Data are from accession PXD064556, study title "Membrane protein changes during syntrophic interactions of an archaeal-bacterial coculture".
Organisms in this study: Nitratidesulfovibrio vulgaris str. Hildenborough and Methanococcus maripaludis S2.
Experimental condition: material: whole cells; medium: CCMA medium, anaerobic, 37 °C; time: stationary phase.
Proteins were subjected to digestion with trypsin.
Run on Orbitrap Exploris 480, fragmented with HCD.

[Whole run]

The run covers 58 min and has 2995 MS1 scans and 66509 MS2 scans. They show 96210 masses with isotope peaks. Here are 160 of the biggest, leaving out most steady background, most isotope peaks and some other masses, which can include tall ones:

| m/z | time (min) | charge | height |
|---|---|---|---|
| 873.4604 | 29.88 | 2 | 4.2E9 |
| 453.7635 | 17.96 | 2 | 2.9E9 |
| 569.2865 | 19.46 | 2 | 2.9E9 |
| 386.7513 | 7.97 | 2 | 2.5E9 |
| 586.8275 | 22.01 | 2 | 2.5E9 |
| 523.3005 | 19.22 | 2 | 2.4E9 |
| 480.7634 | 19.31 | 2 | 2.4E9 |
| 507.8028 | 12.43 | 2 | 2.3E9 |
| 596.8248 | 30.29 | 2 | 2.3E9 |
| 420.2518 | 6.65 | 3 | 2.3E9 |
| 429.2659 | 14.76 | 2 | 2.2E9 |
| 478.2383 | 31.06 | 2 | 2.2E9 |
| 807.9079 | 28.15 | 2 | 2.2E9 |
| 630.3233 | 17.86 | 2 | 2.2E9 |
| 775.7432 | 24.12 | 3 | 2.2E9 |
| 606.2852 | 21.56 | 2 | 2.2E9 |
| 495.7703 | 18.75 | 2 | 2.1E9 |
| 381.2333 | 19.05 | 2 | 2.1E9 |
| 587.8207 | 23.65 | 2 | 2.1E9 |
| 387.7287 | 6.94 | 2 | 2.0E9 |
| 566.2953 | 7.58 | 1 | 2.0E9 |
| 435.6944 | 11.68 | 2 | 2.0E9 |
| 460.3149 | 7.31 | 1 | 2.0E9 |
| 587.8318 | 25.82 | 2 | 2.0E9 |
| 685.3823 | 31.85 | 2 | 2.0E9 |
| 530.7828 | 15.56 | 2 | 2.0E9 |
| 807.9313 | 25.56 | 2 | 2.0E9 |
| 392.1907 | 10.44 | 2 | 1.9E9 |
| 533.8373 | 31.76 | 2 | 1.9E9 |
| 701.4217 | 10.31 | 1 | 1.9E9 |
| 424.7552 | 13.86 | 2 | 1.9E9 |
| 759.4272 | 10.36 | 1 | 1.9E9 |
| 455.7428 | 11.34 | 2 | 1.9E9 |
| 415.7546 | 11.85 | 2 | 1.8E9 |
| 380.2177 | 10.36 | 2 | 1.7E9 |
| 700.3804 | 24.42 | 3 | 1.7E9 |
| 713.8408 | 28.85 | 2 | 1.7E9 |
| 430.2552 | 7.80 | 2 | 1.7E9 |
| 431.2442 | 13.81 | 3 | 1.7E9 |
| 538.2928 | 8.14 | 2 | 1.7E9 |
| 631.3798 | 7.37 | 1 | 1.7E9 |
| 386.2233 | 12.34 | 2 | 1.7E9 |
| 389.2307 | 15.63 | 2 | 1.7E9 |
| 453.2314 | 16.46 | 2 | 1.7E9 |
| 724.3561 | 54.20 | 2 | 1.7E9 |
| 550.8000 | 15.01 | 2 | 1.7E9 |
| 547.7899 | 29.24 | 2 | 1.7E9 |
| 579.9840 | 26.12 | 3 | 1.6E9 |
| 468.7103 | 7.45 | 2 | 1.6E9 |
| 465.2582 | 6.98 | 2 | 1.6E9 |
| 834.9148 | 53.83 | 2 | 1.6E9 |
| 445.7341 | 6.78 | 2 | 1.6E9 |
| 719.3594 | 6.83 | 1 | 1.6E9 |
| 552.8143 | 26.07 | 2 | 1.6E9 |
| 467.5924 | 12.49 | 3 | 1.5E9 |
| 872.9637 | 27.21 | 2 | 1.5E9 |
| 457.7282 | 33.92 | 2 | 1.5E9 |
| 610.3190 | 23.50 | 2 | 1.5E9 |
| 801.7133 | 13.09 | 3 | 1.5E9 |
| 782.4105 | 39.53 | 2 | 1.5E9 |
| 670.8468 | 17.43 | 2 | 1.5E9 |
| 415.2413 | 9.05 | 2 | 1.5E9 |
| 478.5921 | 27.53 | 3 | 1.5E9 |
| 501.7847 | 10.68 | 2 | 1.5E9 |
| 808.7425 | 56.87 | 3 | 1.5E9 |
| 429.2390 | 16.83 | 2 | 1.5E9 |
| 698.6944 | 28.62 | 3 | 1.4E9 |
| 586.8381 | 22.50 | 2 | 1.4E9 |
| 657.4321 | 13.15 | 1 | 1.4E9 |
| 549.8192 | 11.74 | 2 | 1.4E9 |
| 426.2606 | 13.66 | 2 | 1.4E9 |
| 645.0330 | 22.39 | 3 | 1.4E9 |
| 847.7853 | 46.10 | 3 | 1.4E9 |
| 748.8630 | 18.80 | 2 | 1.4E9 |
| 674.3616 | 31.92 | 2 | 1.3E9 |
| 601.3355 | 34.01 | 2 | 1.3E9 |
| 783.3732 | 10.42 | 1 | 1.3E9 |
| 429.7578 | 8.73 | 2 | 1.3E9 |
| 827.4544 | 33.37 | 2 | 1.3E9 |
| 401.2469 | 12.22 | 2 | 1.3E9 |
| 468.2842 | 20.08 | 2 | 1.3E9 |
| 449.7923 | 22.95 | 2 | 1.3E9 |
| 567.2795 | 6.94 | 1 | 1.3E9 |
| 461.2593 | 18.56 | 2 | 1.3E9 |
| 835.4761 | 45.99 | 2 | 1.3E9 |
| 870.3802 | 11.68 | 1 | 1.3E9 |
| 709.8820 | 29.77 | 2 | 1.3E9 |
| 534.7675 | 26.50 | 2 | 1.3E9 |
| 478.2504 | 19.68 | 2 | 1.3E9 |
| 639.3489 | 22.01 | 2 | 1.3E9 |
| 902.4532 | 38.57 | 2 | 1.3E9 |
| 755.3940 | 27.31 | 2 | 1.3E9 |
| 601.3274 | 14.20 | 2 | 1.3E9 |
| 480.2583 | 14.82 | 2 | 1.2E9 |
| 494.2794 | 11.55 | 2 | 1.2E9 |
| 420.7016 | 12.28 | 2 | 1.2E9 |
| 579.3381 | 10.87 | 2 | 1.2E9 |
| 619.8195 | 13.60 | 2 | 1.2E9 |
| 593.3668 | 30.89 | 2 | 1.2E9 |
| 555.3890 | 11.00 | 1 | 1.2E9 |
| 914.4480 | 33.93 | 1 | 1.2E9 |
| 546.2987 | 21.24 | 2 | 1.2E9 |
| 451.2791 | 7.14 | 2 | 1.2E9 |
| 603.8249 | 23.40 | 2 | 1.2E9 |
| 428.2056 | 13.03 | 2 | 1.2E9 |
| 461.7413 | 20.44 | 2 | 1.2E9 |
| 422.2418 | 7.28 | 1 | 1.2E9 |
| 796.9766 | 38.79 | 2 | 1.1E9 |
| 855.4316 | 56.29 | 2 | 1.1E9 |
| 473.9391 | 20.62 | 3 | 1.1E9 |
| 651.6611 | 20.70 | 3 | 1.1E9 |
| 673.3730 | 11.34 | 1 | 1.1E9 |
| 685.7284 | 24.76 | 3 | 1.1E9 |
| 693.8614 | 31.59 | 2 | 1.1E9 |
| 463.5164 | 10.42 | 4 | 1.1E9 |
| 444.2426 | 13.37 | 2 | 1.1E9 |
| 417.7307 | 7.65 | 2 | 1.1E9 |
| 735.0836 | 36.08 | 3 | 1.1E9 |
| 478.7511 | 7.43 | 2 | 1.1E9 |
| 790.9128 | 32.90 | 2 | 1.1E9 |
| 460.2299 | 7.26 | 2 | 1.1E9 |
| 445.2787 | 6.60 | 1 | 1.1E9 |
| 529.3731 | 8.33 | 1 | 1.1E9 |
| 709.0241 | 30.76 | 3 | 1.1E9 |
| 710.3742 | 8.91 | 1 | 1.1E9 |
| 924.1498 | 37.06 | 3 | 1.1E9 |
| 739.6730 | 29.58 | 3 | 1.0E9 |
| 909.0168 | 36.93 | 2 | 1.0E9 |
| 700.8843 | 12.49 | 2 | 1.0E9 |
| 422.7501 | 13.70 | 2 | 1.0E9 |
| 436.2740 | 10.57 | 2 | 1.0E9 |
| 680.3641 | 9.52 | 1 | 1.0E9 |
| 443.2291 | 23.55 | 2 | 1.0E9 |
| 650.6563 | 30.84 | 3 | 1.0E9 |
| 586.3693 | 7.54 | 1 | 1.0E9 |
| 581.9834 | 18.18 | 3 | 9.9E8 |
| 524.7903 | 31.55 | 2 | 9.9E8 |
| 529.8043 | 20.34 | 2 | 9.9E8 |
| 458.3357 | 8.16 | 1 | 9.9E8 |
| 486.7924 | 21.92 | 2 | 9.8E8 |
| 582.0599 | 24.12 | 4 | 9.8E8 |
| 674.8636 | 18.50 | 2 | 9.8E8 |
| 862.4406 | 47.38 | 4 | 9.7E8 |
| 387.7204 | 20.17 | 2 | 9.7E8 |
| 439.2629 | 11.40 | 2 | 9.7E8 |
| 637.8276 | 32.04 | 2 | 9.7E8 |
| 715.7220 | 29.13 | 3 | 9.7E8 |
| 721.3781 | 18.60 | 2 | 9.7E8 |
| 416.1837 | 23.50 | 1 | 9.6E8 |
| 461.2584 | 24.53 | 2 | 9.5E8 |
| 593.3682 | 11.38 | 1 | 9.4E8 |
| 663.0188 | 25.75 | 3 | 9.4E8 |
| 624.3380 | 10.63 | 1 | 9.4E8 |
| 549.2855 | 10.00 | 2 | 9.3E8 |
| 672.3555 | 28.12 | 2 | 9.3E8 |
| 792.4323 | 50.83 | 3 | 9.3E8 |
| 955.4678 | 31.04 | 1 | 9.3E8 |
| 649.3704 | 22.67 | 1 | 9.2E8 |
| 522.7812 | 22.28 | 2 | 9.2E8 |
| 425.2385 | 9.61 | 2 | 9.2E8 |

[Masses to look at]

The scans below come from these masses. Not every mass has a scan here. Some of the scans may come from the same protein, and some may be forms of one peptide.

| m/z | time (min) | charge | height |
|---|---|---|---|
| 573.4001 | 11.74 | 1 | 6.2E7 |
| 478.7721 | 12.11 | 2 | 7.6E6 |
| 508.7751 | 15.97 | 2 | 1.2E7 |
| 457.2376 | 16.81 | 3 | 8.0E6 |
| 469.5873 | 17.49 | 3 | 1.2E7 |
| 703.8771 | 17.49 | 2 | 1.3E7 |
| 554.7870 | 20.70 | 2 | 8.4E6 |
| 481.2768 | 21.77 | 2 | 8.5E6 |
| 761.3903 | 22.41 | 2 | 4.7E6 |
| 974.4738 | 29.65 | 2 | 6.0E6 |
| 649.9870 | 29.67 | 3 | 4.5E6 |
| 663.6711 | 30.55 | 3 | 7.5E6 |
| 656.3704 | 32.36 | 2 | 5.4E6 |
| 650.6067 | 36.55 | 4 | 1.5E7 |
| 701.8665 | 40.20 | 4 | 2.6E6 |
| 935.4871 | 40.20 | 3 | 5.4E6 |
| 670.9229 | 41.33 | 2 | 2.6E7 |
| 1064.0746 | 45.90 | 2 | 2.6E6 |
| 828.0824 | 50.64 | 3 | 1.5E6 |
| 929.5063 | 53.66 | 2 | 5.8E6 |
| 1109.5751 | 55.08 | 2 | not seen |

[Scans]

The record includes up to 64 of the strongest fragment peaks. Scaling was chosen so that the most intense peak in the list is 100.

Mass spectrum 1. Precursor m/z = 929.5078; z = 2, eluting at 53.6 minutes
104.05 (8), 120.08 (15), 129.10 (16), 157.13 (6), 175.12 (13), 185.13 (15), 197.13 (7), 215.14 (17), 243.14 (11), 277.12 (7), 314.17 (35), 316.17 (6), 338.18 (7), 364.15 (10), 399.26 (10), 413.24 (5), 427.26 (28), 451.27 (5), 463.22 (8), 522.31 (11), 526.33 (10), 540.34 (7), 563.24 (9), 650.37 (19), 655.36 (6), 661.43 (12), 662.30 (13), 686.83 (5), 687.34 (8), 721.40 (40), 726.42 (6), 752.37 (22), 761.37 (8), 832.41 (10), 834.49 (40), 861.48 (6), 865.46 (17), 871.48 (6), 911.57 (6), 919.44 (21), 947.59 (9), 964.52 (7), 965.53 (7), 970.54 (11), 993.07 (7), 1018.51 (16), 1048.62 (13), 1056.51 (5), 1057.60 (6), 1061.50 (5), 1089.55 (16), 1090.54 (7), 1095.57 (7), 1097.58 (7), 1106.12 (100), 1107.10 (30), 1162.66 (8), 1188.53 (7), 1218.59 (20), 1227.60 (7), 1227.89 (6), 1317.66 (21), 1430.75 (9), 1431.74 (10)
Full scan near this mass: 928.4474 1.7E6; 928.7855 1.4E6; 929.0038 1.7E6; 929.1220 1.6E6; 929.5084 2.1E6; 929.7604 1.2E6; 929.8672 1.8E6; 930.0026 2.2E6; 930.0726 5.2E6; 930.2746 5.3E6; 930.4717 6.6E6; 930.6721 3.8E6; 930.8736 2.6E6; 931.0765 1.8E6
Proposed peptides: not identified
Several fragments fit a peptide of similar m/z: LAEIIVEAVSAVVDDEGK/2 at m/z 929.00, with 185.13 [b2] | 314.17 [b3] | 427.26 [b4] | 662.30 [y6] | 832.41 [y8] | 919.44 [y9] | 1089.55 [y11] | 1218.59 [y12] | 1317.66 [y13]

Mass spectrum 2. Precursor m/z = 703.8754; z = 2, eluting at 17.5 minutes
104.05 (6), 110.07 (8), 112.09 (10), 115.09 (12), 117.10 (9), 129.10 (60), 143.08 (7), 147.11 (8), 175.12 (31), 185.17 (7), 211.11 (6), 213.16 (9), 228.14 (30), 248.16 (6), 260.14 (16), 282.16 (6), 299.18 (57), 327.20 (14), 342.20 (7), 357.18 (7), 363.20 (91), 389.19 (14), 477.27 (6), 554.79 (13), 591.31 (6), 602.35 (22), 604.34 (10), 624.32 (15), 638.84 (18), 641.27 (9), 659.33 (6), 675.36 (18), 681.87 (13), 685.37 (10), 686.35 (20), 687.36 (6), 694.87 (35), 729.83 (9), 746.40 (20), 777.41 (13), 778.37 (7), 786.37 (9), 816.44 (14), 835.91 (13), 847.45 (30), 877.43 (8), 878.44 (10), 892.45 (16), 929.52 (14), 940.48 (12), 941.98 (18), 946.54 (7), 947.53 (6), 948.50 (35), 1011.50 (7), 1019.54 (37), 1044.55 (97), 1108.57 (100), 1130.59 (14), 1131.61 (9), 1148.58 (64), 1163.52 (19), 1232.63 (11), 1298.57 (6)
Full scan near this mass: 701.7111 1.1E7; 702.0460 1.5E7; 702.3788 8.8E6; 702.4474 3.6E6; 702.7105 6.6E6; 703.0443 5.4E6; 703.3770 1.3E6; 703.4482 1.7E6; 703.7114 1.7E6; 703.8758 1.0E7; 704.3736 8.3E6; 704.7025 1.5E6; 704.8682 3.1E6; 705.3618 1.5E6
Proposed peptides:
  AARPAYSVLDTSR | very strong, 99%
Protein: dTDP-4-dehydrorhamnose reductase (rfbD, Q72CC0, Nitratidesulfovibrio vulgaris)
Explained peaks: 112.09 [Imm-R-NH3] | 115.09 [a2] | 143.08 [b2] | 175.12 [y1] | 185.17 [internal-VL-CO] | 213.16 [internal-VL] | 282.16 [b3-NH3] | 299.18 [b3] | 363.20 [y3] | 554.79 [y10++] | 591.31 [y5] | 624.32 [y11-NH3++] | 694.87 [parent-H2O++] | 777.41 [y7] | 816.44 [b8] | 929.52 [b9] | 940.48 [y8] | 1044.55 [b10] | 1108.57 [y10] | 1232.63 [b12]

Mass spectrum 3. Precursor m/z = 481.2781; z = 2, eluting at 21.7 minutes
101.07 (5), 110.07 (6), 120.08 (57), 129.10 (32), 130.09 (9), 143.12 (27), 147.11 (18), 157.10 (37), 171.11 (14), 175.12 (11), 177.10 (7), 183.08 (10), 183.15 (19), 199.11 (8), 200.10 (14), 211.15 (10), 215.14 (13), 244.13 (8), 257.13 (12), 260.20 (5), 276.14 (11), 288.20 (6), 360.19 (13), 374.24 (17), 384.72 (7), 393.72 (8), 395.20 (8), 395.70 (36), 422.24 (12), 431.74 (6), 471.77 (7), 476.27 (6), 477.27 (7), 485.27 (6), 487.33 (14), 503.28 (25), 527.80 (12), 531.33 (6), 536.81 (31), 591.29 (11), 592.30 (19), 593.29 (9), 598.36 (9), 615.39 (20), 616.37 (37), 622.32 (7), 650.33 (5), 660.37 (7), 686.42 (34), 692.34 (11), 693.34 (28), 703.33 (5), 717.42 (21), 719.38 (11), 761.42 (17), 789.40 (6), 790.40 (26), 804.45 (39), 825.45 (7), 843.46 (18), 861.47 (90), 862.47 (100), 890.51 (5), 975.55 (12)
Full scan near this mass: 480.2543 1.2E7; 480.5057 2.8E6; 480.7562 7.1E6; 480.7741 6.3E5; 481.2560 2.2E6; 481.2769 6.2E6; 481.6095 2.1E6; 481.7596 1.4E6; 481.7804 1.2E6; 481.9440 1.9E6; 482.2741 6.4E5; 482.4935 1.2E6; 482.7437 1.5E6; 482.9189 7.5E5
Proposed peptides:
  AGFAQGLAVK | very strong, 98%
Protein: DNA primase (dnaG, Q72B49, Nitratidesulfovibrio vulgaris)
Explained peaks: 101.07 [a2] | 120.08 [Imm-F] | 129.10 [y1-H2O] | 130.09 [y1-NH3] | 147.11 [y1] | 276.14 [b3] | 487.33 [y5] | 598.36 [y6-NH3] | 615.39 [y6] | 686.42 [y7] | 890.51 [y9]
Probably mixed in: GLPTDVMAR/2 at m/z 480.26, with 171.11 [b2] | 175.12 [y1] | 476.27 [y4] | 591.29 [y5] | 692.34 [y6] | 789.40 [y7]

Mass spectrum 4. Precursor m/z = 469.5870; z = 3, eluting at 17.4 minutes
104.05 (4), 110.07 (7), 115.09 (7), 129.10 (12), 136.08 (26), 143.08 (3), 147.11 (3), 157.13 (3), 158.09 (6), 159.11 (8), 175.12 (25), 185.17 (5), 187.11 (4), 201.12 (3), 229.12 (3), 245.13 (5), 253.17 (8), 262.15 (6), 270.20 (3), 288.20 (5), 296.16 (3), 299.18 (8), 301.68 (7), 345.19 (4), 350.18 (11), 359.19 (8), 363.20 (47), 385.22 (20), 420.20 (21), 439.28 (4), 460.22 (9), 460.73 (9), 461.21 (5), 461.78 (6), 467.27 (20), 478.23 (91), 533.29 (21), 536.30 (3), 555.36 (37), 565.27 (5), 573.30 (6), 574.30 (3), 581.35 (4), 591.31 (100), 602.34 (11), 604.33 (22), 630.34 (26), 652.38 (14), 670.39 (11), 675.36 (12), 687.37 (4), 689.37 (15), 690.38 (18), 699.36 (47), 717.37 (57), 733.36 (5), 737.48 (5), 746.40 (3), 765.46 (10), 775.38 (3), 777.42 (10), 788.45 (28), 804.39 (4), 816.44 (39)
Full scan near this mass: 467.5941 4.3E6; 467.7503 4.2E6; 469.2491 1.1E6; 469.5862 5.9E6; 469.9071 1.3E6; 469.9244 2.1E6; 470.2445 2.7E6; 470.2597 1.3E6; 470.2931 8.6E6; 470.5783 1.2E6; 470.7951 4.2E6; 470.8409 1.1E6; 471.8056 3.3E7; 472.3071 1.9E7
The same neutral mass as scan 2, at another charge and at about the same time. The peaks in common include scan 2's b2, b3, b8, y1, y3, y5 and y7.
Proposed peptides:
  AARPAYSVLDTSR | very strong, 99%
Protein: dTDP-4-dehydrorhamnose reductase (rfbD, Q72CC0, Nitratidesulfovibrio vulgaris)
Explained peaks: 115.09 [a2] | 136.08 [Imm-Y] | 143.08 [b2] | 158.09 [y1-NH3] | 159.11 [internal-SV-CO] | 175.12 [y1] | 187.11 [internal-SV] | 201.12 [internal-LD-CO] | 229.12 [internal-LD] | 245.13 [y2-NH3] | 262.15 [y2] | 296.16 [y5++] | 299.18 [b3] | 345.19 [y3-H2O] | 350.18 [b7-H2O++] | 359.19 [b7++] | 363.20 [y3] | 460.22 [y4-H2O] | 467.27 [b5] | 478.23 [y4] | 573.30 [b11++] | 591.31 [y5] | 602.34 [a6] | 630.34 [b6] | 689.37 [a7] | 690.38 [y6] | 699.36 [b7-H2O] | 717.37 [b7] | 777.42 [y7] | 788.45 [a8] | 816.44 [b8]

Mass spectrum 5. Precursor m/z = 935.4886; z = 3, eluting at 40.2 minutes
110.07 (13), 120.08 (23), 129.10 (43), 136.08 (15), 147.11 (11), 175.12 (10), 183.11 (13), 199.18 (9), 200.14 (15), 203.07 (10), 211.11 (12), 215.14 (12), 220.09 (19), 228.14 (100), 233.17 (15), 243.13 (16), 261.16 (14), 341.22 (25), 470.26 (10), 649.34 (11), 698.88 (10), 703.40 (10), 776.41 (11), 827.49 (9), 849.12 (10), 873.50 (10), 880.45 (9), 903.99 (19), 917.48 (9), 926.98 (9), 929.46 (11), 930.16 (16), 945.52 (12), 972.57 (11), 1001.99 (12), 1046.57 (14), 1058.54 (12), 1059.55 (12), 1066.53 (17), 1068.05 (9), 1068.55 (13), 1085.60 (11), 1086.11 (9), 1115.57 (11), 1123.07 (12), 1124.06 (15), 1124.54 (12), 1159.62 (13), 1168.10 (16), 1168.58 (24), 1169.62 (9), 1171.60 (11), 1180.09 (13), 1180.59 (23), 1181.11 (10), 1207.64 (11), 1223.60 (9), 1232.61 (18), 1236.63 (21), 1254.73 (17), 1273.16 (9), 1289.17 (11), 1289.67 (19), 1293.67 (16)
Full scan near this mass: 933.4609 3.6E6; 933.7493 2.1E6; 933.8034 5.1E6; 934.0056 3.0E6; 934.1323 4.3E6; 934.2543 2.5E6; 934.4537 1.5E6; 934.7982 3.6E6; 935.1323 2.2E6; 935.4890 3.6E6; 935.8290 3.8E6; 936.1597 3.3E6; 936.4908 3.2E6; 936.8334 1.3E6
Proposed peptides:
  LNLEAEDEKTMNEKLTEIKEIINS | strong, 90%
Protein: Phosphoglucomutase/phosphomannomutase (manB, Q6LXH9, Methanococcus maripaludis)
Explained peaks: 200.14 [a2] | 203.07 [y2-NH3] | 211.11 [b2-NH3] | 220.09 [y2] | 228.14 [b2] | 341.22 [b3] | 470.26 [b4] | 703.40 [y6] | 945.52 [y8] | 1046.57 [y9] | 1059.55 [y18-NH3++] | 1068.05 [y18++] | 1068.55 [y18++ iso1] | 1115.57 [b19++] | 1124.06 [y19-NH3++] | 1168.10 [y20++] | 1180.09 [b20++] | 1180.59 [b20++ iso1] | 1223.60 [y21-H2O++] | 1232.61 [y21++] | 1236.63 [b21++] | 1289.17 [y22++] | 1289.67 [y22++ iso1]

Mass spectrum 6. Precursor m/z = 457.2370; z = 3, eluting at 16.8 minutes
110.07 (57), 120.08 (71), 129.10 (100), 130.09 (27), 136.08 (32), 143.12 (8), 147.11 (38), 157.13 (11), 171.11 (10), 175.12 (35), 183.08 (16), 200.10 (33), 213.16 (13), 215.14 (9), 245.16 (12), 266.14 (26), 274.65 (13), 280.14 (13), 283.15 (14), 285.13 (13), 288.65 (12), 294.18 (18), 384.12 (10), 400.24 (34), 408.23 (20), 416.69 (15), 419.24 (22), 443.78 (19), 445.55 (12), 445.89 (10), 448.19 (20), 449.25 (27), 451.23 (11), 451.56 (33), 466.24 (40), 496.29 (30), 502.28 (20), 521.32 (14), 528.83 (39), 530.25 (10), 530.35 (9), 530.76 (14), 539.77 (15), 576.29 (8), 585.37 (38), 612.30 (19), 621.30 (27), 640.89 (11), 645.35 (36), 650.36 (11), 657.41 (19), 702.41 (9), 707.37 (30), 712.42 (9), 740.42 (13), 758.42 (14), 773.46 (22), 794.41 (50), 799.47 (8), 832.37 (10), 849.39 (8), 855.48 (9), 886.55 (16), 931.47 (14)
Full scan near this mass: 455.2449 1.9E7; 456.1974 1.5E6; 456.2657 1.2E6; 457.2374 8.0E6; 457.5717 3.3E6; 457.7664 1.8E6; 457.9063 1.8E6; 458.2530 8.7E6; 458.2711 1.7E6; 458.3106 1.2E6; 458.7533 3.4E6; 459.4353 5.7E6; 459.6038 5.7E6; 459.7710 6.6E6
Proposed peptides:
  KYFHSGEINFK | very strong, 99%
Protein: Phosphoglucomutase/phosphomannomutase (manB, Q6LXH9, Methanococcus maripaludis)
Explained peaks: 110.07 [Imm-H] | 120.08 [Imm-F] | 129.10 [y1-H2O] | 130.09 [y1-NH3] | 136.08 [Imm-Y] | 147.11 [y1] | 280.14 [b4-NH3++] | 285.13 [internal-FH] | 288.65 [b4++] | 294.18 [y2] | 408.23 [y3] | 416.69 [b7-NH3++] | 451.23 [parent-H2O+++] | 451.56 [parent-NH3+++] | 466.24 [y8++] | 530.25 [b9-NH3++] | 530.76 [y9-H2O++] | 539.77 [y9++] | 576.29 [b4] | 612.30 [b10++] | 621.30 [y10++] | 650.36 [y5] | 707.37 [y6] | 794.41 [y7] | 832.37 [b7-NH3] | 849.39 [b7] | 931.47 [y8]
Probably mixed in: RIPEPFR/2 at m/z 457.77, with 175.12 [y1] | 419.24 [y3] | 496.29 [b4] | 740.42 [b6] | 758.42 [y6]

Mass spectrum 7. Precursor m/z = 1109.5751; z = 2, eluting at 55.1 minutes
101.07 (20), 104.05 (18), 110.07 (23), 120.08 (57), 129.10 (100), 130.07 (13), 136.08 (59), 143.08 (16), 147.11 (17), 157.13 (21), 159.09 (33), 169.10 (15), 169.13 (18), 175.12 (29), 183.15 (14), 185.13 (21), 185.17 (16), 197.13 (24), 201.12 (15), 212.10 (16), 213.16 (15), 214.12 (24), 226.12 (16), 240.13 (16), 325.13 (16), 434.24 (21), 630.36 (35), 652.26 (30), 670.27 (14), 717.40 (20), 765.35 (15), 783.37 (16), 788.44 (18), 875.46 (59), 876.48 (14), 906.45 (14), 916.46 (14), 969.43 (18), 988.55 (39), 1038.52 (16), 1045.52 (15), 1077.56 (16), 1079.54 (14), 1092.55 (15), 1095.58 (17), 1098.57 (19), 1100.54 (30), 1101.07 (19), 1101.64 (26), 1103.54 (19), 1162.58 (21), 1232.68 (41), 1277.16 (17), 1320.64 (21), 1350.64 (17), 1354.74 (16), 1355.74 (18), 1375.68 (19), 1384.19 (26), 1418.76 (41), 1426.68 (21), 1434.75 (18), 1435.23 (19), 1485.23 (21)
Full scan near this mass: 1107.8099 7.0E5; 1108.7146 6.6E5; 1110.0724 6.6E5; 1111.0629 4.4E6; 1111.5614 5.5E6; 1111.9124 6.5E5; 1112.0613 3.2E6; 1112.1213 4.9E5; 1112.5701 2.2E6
Proposed peptides:
  QLDDNTLWMLISASPVTWK | very strong, 99%
Protein: Tail fiber protein (DVU_1485, Q72BZ9, Nitratidesulfovibrio vulgaris)
Explained peaks: 101.07 [a1] | 104.05 [Imm-M] | 129.10 [y1-H2O] | 147.11 [y1] | 159.09 [Imm-W] | 434.24 [y3] | 630.36 [y5] | 670.27 [b6-NH3] | 717.40 [y6] | 783.37 [b7-NH3] | 788.44 [y7] | 875.46 [y8] | 969.43 [b8-NH3] | 988.55 [y9] | 1101.07 [parent-NH3++] | 1101.64 [y10] | 1232.68 [y11] | 1418.76 [y12]

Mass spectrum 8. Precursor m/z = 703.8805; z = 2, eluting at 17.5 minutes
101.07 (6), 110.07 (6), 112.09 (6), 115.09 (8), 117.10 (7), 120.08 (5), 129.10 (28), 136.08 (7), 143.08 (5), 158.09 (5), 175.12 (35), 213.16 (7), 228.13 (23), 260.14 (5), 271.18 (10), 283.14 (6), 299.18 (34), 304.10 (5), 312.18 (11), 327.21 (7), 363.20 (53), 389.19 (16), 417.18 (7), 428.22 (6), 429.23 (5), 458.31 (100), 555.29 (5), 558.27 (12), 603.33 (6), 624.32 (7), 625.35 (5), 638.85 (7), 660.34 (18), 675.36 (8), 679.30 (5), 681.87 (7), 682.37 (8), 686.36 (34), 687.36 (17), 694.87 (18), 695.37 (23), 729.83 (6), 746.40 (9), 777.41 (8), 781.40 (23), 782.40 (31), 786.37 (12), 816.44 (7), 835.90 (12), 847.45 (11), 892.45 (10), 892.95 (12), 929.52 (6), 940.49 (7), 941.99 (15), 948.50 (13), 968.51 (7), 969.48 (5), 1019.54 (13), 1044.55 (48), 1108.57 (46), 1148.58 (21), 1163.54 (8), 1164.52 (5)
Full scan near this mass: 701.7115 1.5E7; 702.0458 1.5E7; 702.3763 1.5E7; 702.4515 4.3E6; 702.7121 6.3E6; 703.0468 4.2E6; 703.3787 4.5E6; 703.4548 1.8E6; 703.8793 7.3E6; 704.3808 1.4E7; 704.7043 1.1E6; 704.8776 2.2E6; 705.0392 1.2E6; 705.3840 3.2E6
Same neutral mass as scan 4, in a different charge state and at about the same time. Recurring here: scan 4's b2, b3, b8, y1, y3 and y7.
Proposed peptides:
  AARPAYSVLDTSR | very strong, 99%
Protein: dTDP-4-dehydrorhamnose reductase (rfbD, Q72CC0, Nitratidesulfovibrio vulgaris)
Explained peaks: 112.09 [Imm-R-NH3] | 115.09 [a2] | 136.08 [Imm-Y] | 143.08 [b2] | 158.09 [y1-NH3] | 175.12 [y1] | 299.18 [b3] | 363.20 [y3] | 624.32 [y11-NH3++] | 694.87 [parent-H2O++] | 695.37 [parent-NH3++] | 777.41 [y7] | 816.44 [b8] | 929.52 [b9] | 1044.55 [b10] | 1108.57 [y10]

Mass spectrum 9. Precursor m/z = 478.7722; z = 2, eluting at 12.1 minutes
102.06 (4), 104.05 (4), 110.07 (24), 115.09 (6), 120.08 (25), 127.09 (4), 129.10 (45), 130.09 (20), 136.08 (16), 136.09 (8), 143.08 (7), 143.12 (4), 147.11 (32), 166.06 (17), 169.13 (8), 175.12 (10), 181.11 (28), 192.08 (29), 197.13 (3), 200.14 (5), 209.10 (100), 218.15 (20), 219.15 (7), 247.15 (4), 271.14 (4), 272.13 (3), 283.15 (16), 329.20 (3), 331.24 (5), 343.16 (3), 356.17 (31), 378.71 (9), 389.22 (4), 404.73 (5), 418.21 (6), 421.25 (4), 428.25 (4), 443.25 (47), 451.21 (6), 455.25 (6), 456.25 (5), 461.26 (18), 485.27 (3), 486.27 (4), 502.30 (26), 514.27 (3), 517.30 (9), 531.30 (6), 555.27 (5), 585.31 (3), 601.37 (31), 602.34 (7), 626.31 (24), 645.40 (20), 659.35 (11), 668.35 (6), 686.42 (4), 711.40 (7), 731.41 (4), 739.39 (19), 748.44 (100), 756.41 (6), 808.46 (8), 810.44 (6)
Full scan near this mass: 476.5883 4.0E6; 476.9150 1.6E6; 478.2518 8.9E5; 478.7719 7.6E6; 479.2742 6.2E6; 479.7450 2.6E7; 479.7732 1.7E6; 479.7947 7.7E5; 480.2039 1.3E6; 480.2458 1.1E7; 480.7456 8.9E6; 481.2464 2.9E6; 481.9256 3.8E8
Proposed peptides:
  AHFVGNLAK | very strong, 99%
Protein: DNA primase (dnaG, Q72B49, Nitratidesulfovibrio vulgaris)
Explained peaks: 110.07 [Imm-H] | 120.08 [Imm-F] | 129.10 [y1-H2O] | 130.09 [y1-NH3] | 147.11 [y1] | 181.11 [a2] | 200.14 [y2-H2O] | 209.10 [b2] | 218.15 [y2] | 219.15 [internal-FV-CO] | 247.15 [internal-FV] | 271.14 [internal-VGN] | 331.24 [y3] | 356.17 [b3] | 418.21 [internal-FVGN] | 428.25 [y4-NH3] | 443.25 [y8++] | 485.27 [y5-NH3] | 502.30 [y5] | 601.37 [y6] | 626.31 [b6] | 711.40 [a7] | 731.41 [y7-NH3] | 739.39 [b7] | 748.44 [y7] | 810.44 [b8]

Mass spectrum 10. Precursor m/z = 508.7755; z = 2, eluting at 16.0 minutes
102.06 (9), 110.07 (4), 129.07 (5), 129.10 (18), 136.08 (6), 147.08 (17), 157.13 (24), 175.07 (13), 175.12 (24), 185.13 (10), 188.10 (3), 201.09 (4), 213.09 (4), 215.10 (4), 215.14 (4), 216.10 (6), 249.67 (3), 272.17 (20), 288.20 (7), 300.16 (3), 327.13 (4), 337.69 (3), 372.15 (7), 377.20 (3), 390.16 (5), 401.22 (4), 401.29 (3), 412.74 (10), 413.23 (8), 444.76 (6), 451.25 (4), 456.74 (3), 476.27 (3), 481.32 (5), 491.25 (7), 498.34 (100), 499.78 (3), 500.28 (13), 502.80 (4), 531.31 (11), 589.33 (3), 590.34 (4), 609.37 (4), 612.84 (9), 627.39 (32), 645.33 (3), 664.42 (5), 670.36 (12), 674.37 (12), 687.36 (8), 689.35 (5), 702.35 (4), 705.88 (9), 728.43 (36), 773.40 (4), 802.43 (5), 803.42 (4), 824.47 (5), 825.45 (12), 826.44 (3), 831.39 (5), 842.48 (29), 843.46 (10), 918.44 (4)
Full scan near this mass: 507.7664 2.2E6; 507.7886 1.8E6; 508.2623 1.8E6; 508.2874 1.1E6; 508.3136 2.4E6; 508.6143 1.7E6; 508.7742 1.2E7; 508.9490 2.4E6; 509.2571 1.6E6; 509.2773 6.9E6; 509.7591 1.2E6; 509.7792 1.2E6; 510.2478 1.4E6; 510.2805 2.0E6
Proposed peptides:
  SSNTEPLLR | very strong, 99%
Protein: Phosphoglucomutase/phosphomannomutase (manB, Q6LXH9, Methanococcus maripaludis)
Explained peaks: 102.06 [Imm-E] | 147.08 [a2] | 175.07 [b2] | 175.12 [y1] | 188.10 [internal-NT-CO] | 216.10 [internal-NT] | 249.67 [y4++] | 288.20 [y2] | 372.15 [b4-H2O] | 390.16 [b4] | 401.29 [y3] | 412.74 [y7-H2O++] | 413.23 [y7-NH3++] | 456.74 [y8-NH3++] | 481.32 [y4-NH3] | 498.34 [y4] | 609.37 [y5-H2O] | 627.39 [y5] | 728.43 [y6] | 824.47 [y7-H2O] | 825.45 [y7-NH3] | 842.48 [y7]
Probably mixed in: VDEPTVAMR/2 at m/z 509.26, with 215.10 [b2] | 377.20 [y3] | 476.27 [y4] | 674.37 [y6] | 918.44 [y8]

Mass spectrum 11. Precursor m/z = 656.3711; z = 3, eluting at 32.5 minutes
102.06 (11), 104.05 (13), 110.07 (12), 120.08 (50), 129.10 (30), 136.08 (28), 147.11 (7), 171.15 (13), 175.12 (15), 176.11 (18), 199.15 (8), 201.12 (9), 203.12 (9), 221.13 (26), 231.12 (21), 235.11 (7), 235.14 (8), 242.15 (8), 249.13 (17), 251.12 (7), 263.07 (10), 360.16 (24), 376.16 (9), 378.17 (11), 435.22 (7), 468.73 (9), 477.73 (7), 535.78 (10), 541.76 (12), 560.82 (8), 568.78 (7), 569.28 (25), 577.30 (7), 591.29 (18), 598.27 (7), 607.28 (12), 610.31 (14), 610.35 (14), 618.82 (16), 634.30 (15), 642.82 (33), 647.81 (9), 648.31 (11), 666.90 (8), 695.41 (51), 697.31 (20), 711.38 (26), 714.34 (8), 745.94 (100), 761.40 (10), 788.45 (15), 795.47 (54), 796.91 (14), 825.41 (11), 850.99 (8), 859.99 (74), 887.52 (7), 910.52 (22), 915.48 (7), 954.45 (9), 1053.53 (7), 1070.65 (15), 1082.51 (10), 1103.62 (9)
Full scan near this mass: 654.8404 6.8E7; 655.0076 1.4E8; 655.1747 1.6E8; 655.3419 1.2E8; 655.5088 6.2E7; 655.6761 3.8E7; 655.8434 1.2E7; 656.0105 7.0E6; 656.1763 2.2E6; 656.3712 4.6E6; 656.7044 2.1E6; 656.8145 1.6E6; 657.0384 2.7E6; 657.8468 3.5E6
Proposed peptides:
  FTEVTGIVPRPWPQALR | very strong, 99%
Protein: dTDP-4-dehydrorhamnose reductase (rfbD, Q72CC0, Nitratidesulfovibrio vulgaris)
Explained peaks: 102.06 [Imm-E] | 120.08 [Imm-F] | 175.12 [y1] | 201.12 [internal-VT] | 221.13 [a2] | 231.12 [b2-H2O] | 249.13 [b2] | 360.16 [b3-H2O] | 378.17 [b3] | 560.82 [y9++] | 666.90 [y11++] | 695.41 [y12++] | 745.94 [y13++] | 795.47 [y14++] | 850.99 [y15-H2O++] | 859.99 [y15++] | 910.52 [y16++] | 1103.62 [y9-NH3]

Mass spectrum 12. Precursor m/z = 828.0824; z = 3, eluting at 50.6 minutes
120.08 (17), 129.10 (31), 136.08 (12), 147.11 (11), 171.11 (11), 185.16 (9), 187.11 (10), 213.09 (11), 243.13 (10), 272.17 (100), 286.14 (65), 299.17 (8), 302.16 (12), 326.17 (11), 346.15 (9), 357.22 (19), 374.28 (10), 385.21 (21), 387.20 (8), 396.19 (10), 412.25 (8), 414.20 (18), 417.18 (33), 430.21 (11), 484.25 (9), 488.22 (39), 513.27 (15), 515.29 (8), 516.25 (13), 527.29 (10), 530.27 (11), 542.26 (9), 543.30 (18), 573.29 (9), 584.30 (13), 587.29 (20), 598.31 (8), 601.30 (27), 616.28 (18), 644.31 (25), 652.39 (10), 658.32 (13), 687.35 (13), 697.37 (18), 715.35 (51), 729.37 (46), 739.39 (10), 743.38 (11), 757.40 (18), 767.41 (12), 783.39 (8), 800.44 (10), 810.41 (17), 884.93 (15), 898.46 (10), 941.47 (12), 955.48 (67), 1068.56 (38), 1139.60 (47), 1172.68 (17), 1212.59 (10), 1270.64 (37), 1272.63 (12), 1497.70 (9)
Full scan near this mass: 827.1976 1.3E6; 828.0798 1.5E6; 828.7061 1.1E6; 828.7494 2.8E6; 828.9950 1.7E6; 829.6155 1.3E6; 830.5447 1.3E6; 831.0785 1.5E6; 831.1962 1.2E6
Proposed peptides:
  ETLEQLAEEAGVALDDWKPDPR | moderate, 80%
Protein: DNA primase (dnaG, Q72B49, Nitratidesulfovibrio vulgaris), if the peptide is right
Explained peaks: 213.09 [b2-H2O] | 272.17 [y2] | 326.17 [b3-H2O] | 387.20 [y3] | 484.25 [y4] | 884.93 [y16++] | 941.47 [y17++] | 1212.59 [y10] | 1270.64 [b12]

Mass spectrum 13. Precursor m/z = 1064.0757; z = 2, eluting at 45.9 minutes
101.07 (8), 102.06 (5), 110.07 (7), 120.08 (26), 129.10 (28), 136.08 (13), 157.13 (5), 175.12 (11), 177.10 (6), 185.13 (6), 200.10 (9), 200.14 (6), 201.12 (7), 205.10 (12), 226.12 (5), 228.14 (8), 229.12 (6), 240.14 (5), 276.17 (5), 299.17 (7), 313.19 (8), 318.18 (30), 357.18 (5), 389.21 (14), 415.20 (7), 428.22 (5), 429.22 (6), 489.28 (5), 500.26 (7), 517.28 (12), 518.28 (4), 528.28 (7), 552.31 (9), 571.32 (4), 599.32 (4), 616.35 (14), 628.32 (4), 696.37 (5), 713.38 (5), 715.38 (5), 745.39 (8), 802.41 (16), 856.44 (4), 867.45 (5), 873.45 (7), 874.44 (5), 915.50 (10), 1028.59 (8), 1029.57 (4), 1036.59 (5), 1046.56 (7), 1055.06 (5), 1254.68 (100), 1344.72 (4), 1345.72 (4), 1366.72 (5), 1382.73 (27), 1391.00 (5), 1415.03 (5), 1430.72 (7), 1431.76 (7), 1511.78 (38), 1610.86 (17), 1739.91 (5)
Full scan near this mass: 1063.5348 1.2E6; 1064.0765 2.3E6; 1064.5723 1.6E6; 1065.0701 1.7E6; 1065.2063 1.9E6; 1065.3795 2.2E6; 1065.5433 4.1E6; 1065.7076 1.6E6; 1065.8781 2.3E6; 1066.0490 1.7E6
Proposed peptides:
  GFLAQVEQPELLSYYITR | strong, 90%
Protein: DNA primase (dnaG, Q72B49, Nitratidesulfovibrio vulgaris)
Explained peaks: 101.07 [Imm-Q] | 102.06 [Imm-E] | 120.08 [Imm-F] | 136.08 [Imm-Y] | 157.13 [internal-LA-CO] | 175.12 [y1] | 177.10 [a2] | 185.13 [internal-LA] | 200.10 [internal-AQ] | 200.14 [internal-QV-CO] | 201.12 [internal-LS] | 205.10 [b2] | 226.12 [internal-QP] | 228.14 [internal-QV] | 229.12 [internal-VE] | 276.17 [y2] | 299.17 [internal-AQV] | 313.19 [internal-LAQ] | 318.18 [b3] | 357.18 [internal-QVE] | 389.21 [b4] | 428.22 [internal-AQVE] | 489.28 [a5] | 500.26 [b5-NH3] | 517.28 [b5] | 552.31 [y4] | 599.32 [b6-NH3] | 616.35 [b6] | 715.38 [y5] | 745.39 [b7] | 802.41 [y6] | 873.45 [b8] | 915.50 [y7] | 1028.59 [y8] | 1055.06 [parent-H2O++] | 1254.68 [y10] | 1382.73 [y11] | 1511.78 [y12] | 1610.86 [y13]

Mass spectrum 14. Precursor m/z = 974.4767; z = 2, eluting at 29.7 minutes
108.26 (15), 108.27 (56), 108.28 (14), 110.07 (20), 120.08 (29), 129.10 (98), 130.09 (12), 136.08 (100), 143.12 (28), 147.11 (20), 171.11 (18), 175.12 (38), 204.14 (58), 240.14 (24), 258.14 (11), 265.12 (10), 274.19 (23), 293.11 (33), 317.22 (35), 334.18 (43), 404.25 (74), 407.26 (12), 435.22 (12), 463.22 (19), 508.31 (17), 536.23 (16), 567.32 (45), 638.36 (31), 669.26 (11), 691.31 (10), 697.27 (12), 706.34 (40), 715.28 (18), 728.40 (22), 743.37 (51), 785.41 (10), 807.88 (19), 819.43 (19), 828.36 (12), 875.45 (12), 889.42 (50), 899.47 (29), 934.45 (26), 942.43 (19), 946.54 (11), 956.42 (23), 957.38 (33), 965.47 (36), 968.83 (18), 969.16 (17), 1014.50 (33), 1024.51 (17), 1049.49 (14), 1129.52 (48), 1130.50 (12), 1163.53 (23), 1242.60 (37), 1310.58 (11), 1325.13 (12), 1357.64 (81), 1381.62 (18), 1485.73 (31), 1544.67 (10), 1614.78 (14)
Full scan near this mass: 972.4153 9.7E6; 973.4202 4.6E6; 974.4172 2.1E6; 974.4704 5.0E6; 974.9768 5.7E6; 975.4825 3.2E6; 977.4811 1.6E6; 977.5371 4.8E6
Proposed peptides:
  GIYEKDLDDNFAYSLGK | very strong, 99%
Protein: Phosphoglucomutase/phosphomannomutase (manB, Q6LXH9, Methanococcus maripaludis)
Explained peaks: 120.08 [Imm-F] | 129.10 [y1-H2O] | 130.09 [y1-NH3] | 136.08 [Imm-Y] | 143.12 [a2] | 147.11 [y1] | 171.11 [b2] | 204.14 [y2] | 240.14 [internal-EK-H2O] | 258.14 [internal-EK] | 265.12 [internal-YE-CO] | 293.11 [internal-YE] | 317.22 [y3] | 334.18 [b3] | 404.25 [y4] | 463.22 [b4] | 567.32 [y5] | 638.36 [y6] | 691.31 [b12++] | 706.34 [b6] | 743.37 [y13++] | 785.41 [y7] | 807.88 [y14++] | 819.43 [b7] | 889.42 [y15++] | 899.47 [y8] | 934.45 [b8] | 965.47 [parent-H2O++] | 1014.50 [y9] | 1049.49 [b9] | 1129.52 [y10] | 1163.53 [b10] | 1242.60 [y11] | 1310.58 [b11] | 1357.64 [y12] | 1381.62 [b12] | 1485.73 [y13] | 1544.67 [b13] | 1614.78 [y14]

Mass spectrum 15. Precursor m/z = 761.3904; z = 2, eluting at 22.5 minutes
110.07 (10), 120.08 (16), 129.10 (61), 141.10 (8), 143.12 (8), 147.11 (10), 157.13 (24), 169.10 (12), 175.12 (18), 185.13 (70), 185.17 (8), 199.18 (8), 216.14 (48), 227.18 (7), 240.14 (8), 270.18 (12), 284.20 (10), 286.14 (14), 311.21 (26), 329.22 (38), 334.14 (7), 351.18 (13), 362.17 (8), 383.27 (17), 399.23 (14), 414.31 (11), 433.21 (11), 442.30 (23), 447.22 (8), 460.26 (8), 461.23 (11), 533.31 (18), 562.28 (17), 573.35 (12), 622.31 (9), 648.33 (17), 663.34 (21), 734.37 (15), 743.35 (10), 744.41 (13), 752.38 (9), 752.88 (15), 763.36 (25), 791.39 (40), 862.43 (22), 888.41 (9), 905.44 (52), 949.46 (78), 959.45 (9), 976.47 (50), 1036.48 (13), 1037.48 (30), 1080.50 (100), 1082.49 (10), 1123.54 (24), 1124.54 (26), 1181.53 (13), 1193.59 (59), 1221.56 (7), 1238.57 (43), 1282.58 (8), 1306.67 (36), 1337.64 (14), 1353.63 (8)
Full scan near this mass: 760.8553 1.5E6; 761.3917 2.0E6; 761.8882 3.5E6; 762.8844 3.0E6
Proposed peptides:
  IAVDFANGATTNAEK | very strong, 99%
Protein: Phosphoglucomutase/phosphomannomutase (manB, Q6LXH9, Methanococcus maripaludis)
Explained peaks: 120.08 [Imm-F] | 129.10 [y1-H2O] | 147.11 [y1] | 157.13 [a2] | 185.13 [b2] | 284.20 [b3] | 286.14 [internal-AVD] | 334.14 [internal-DFA] | 362.17 [internal-VDF] | 399.23 [b4] | 433.21 [internal-AVDF] | 461.23 [y4] | 562.28 [y5] | 663.34 [y6] | 734.37 [y7] | 752.38 [parent-H2O++] | 752.88 [parent-H2O++ iso1] | 791.39 [y8] | 888.41 [y9-NH3] | 905.44 [y9] | 959.45 [y10-NH3] | 976.47 [y10] | 1123.54 [y11] | 1124.54 [y11 iso1] | 1221.56 [y12-NH3] | 1238.57 [y12] | 1337.64 [y13]
Probably mixed in: SKLIMSVDDSASIR/2 at m/z 761.41, with 175.12 [y1] | 216.14 [b2] | 329.22 [b3] | 442.30 [b4] | 533.31 [y5] | 573.35 [b5] | 648.33 [y6] | 763.36 [y7] | 862.43 [y8] | 949.46 [y9] | 1080.50 [y10] | 1193.59 [y11] | 1306.67 [y12]

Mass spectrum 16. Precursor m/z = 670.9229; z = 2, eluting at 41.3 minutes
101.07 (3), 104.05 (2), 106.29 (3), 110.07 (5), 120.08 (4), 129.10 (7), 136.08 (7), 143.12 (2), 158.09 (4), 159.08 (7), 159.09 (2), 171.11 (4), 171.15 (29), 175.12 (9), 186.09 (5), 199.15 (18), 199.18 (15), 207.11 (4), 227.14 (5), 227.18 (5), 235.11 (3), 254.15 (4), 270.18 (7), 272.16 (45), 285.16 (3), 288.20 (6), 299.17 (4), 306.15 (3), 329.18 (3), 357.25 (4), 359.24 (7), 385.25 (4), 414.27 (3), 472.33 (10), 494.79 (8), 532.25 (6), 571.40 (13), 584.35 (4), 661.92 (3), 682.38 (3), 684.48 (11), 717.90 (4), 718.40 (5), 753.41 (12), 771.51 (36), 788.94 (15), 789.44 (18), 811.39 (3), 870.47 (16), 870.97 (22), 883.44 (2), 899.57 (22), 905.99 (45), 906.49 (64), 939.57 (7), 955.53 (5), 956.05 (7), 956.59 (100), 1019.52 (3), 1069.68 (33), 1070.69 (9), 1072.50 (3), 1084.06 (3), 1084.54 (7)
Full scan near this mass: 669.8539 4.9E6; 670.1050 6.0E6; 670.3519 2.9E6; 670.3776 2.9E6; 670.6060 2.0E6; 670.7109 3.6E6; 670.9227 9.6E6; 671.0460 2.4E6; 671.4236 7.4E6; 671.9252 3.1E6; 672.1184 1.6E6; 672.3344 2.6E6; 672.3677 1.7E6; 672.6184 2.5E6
Proposed peptides:
  TGLLGQSLVLALR | very strong, 99%
Protein: dTDP-4-dehydrorhamnose reductase (rfbD, Q72CC0, Nitratidesulfovibrio vulgaris)
Explained peaks: 101.07 [Imm-Q] | 143.12 [internal-GL-CO] | 158.09 [y1-NH3] | 159.08 [b2] | 171.11 [internal-GL] | 175.12 [y1] | 186.09 [internal-GQ] | 199.18 [internal-LL-CO] | 227.18 [internal-LL] | 254.15 [b3-H2O] | 272.16 [b3] | 288.20 [y2] | 299.17 [internal-LGQ] | 329.18 [internal-QSL] | 357.25 [a4] | 359.24 [y3] | 385.25 [b4] | 472.33 [y4] | 571.40 [y5] | 661.92 [parent-H2O++] | 684.48 [y6] | 753.41 [b8-NH3] | 771.51 [y7] | 899.57 [y8] | 939.57 [y9-NH3] | 956.59 [y9] | 1069.68 [y10]

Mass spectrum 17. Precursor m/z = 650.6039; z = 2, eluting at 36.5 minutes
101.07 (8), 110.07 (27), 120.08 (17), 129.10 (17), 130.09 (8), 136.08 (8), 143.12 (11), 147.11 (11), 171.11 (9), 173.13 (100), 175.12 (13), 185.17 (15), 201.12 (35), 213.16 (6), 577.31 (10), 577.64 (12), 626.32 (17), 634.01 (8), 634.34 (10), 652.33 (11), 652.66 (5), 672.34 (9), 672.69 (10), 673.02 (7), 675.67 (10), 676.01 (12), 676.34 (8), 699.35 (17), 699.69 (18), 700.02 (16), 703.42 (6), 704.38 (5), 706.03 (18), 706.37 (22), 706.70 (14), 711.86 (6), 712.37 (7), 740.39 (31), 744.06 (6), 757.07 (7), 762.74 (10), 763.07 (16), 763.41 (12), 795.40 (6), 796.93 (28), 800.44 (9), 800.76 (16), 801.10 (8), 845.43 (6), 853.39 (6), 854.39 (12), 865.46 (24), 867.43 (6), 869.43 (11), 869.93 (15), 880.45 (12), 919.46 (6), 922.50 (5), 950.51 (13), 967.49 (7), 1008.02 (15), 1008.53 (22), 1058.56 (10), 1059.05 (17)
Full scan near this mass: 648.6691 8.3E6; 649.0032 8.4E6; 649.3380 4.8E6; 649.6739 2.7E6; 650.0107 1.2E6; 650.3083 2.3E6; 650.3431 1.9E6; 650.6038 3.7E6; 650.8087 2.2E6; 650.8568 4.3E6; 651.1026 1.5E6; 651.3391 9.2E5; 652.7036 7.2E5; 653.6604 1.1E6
Proposed peptides: unidentified

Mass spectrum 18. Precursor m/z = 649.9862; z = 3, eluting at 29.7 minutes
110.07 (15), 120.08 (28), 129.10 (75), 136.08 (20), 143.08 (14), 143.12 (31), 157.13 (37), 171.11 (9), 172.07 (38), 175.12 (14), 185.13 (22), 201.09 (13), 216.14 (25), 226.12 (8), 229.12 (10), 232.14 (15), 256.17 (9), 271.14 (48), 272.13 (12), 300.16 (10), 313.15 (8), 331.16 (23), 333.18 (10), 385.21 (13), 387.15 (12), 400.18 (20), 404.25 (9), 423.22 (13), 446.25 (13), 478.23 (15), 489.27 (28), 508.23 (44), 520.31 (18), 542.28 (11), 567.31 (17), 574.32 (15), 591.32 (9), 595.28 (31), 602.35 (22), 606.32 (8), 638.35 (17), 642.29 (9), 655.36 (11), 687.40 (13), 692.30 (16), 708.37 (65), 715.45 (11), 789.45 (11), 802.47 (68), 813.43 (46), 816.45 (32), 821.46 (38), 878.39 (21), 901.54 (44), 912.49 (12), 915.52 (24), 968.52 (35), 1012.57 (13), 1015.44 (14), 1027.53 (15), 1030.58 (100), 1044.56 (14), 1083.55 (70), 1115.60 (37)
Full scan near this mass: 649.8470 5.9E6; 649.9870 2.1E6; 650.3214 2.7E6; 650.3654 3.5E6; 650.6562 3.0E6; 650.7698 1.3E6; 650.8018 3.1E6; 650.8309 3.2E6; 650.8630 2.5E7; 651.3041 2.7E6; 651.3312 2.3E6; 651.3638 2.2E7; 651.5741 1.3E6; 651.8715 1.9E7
The same neutral mass as scan 14, in a different charge state and at about the same time. The peaks in common include scan 14's b2, y4, y5 and y6.
Proposed peptides:
  GIYEKDLDDNFAYSLGK | strong, 90%
Protein: Phosphoglucomutase/phosphomannomutase (manB, Q6LXH9, Methanococcus maripaludis)
Explained peaks: 120.08 [Imm-F] | 129.10 [y1-H2O] | 136.08 [Imm-Y] | 143.12 [a2] | 171.11 [b2] | 404.25 [y4] | 567.31 [y5] | 591.32 [b5] | 638.35 [y6]
Probably mixed in: AAEDVGTLFYGR/2 at m/z 649.83, with 143.08 [b2] | 175.12 [y1] | 232.14 [y2] | 272.13 [b3] | 387.15 [b4] | 542.28 [y4] | 813.43 [y7] | 912.49 [y8] | 1027.53 [y9]

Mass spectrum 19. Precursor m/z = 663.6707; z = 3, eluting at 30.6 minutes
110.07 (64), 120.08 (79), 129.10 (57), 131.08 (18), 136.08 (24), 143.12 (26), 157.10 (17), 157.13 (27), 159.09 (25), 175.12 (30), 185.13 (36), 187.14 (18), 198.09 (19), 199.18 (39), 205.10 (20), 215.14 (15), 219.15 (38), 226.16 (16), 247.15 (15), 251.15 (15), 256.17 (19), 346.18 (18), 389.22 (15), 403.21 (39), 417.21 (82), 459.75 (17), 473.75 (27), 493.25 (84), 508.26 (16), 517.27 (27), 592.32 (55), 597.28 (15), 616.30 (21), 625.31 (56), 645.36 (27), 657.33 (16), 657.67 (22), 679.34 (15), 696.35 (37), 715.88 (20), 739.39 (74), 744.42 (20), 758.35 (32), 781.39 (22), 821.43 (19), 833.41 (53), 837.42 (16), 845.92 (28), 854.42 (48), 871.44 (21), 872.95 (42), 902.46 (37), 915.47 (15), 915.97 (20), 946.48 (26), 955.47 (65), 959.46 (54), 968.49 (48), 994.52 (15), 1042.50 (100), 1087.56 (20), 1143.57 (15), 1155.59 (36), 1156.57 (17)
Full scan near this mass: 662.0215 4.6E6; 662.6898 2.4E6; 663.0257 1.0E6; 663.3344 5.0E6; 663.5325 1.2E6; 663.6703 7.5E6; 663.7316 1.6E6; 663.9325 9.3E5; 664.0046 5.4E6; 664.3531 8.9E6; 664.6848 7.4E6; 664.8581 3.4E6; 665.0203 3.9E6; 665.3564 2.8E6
Proposed peptides:
  GTGMHLVHLSTDFVFNGR selected as M+1 | very strong, 99%
Protein: dTDP-4-dehydrorhamnose reductase (rfbD, Q72CC0, Nitratidesulfovibrio vulgaris)
Explained peaks: 110.07 [Imm-H] | 120.08 [Imm-F] | 131.08 [a2] | 175.12 [y1] | 198.09 [b3-H2O] | 219.15 [internal-FV-CO] | 247.15 [internal-FV] | 251.15 [internal-HL] | 346.18 [y3] | 417.21 [b8++] | 473.75 [b9++] | 493.25 [y4] | 508.26 [b10-H2O++] | 517.27 [b10++] | 592.32 [y5] | 597.28 [b6] | 616.30 [b12-H2O++] | 625.31 [b12++] | 657.33 [parent-H2O+++] | 657.67 [parent-H2O+++ iso1] | 696.35 [b7] | 739.39 [y6] | 821.43 [y14++] | 833.41 [b8] | 854.42 [y7] | 955.47 [y8] | 1042.50 [y9] | 1155.59 [y10]

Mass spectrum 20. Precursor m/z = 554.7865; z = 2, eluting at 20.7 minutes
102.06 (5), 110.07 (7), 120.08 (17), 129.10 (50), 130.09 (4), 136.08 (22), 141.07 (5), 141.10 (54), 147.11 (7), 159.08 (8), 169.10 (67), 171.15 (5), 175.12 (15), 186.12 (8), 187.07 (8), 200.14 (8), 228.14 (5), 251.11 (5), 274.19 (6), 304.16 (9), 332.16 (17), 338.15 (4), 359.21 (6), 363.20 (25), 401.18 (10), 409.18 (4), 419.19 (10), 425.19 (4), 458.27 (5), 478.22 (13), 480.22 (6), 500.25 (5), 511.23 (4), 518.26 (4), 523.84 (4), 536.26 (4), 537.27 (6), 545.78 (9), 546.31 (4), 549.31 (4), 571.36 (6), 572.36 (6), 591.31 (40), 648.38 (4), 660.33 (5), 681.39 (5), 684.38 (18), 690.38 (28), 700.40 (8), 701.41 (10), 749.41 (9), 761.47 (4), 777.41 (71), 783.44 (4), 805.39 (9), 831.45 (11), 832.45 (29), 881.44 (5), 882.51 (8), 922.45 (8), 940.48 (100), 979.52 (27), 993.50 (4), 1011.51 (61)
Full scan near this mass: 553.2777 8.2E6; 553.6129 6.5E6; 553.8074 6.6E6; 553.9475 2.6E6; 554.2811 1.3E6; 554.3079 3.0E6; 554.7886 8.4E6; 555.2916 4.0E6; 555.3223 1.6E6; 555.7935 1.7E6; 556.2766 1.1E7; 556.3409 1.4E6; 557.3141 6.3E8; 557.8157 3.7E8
Against scan 2, this peptide measures about 298.18 Da lighter. Recurring here: that scan's y1, y3, y5, y7 and y8. Shifted by that mass: scan 2's b8 to 518.26 (b5 here).
Proposed peptides:
  PAYSVLDTSR | very strong, 99%
Protein: dTDP-4-dehydrorhamnose reductase (rfbD, Q72CC0, Nitratidesulfovibrio vulgaris)
Explained peaks: 136.08 [Imm-Y] | 141.10 [a2] | 169.10 [b2] | 175.12 [y1] | 304.16 [a3] | 332.16 [b3] | 363.20 [y3] | 401.18 [b4-H2O] | 419.19 [b4] | 478.22 [y4] | 500.25 [b5-H2O] | 518.26 [b5] | 545.78 [parent-H2O++] | 591.31 [y5] | 690.38 [y6] | 777.41 [y7] | 940.48 [y8] | 993.50 [y9-H2O] | 1011.51 [y9]

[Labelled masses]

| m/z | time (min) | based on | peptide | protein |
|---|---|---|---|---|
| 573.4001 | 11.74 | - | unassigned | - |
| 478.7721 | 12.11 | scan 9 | AHFVGNLAK | dnaG |
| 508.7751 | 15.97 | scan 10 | SSNTEPLLR | manB |
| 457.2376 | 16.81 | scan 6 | KYFHSGEINFK | manB |
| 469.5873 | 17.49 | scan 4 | AARPAYSVLDTSR | rfbD |
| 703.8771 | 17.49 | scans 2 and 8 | AARPAYSVLDTSR | rfbD |
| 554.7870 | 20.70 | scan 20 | PAYSVLDTSR | rfbD |
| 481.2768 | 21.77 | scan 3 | AGFAQGLAVK | dnaG |
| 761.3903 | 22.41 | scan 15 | IAVDFANGATTNAEK | manB |
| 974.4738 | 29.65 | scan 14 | GIYEKDLDDNFAYSLGK | manB |
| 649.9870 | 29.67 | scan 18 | GIYEKDLDDNFAYSLGK | manB |
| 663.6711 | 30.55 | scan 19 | GTGMHLVHLSTDFVFNGR selected as M+1 | rfbD |
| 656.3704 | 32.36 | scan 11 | FTEVTGIVPRPWPQALR | rfbD |
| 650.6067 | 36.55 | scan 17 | unassigned | - |
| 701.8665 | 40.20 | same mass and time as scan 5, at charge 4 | LNLEAEDEKTMNEKLTEIKEIINS | manB |
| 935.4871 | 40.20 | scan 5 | LNLEAEDEKTMNEKLTEIKEIINS | manB |
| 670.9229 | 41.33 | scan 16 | TGLLGQSLVLALR | rfbD |
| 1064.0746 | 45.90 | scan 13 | GFLAQVEQPELLSYYITR | dnaG |
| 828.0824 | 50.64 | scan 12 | ETLEQLAEEAGVALDDWKPDPR (uncertain) | dnaG, if the peptide is right |
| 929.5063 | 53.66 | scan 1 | unassigned | - |
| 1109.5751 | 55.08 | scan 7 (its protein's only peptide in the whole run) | QLDDNTLWMLISASPVTWK | Tail fiber protein (Q72BZ9) (rests on one peptide) |

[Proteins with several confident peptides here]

- Scans 2, 4, 8, 11, 16, 19 and 20: 5 peptides of dTDP-4-dehydrorhamnose reductase (rfbD, Q72CC0, Nitratidesulfovibrio vulgaris). These scans cover residues 14-26, 96-113 and 250-279 of its 291 residues.
- Scans 3, 9 and 13: 3 peptides of DNA primase (dnaG, Q72B49, Nitratidesulfovibrio vulgaris). These scans cover residues 124-132, 174-183 and 387-404 of its 572 residues. Scan 12 may belong here too.
- Scans 5, 6, 10, 14, 15 and 18: 5 peptides of Phosphoglucomutase/phosphomannomutase (manB, Q6LXH9, Methanococcus maripaludis). These scans cover residues 10-26, 163-177, 355-365 and 405-437 of its 437 residues.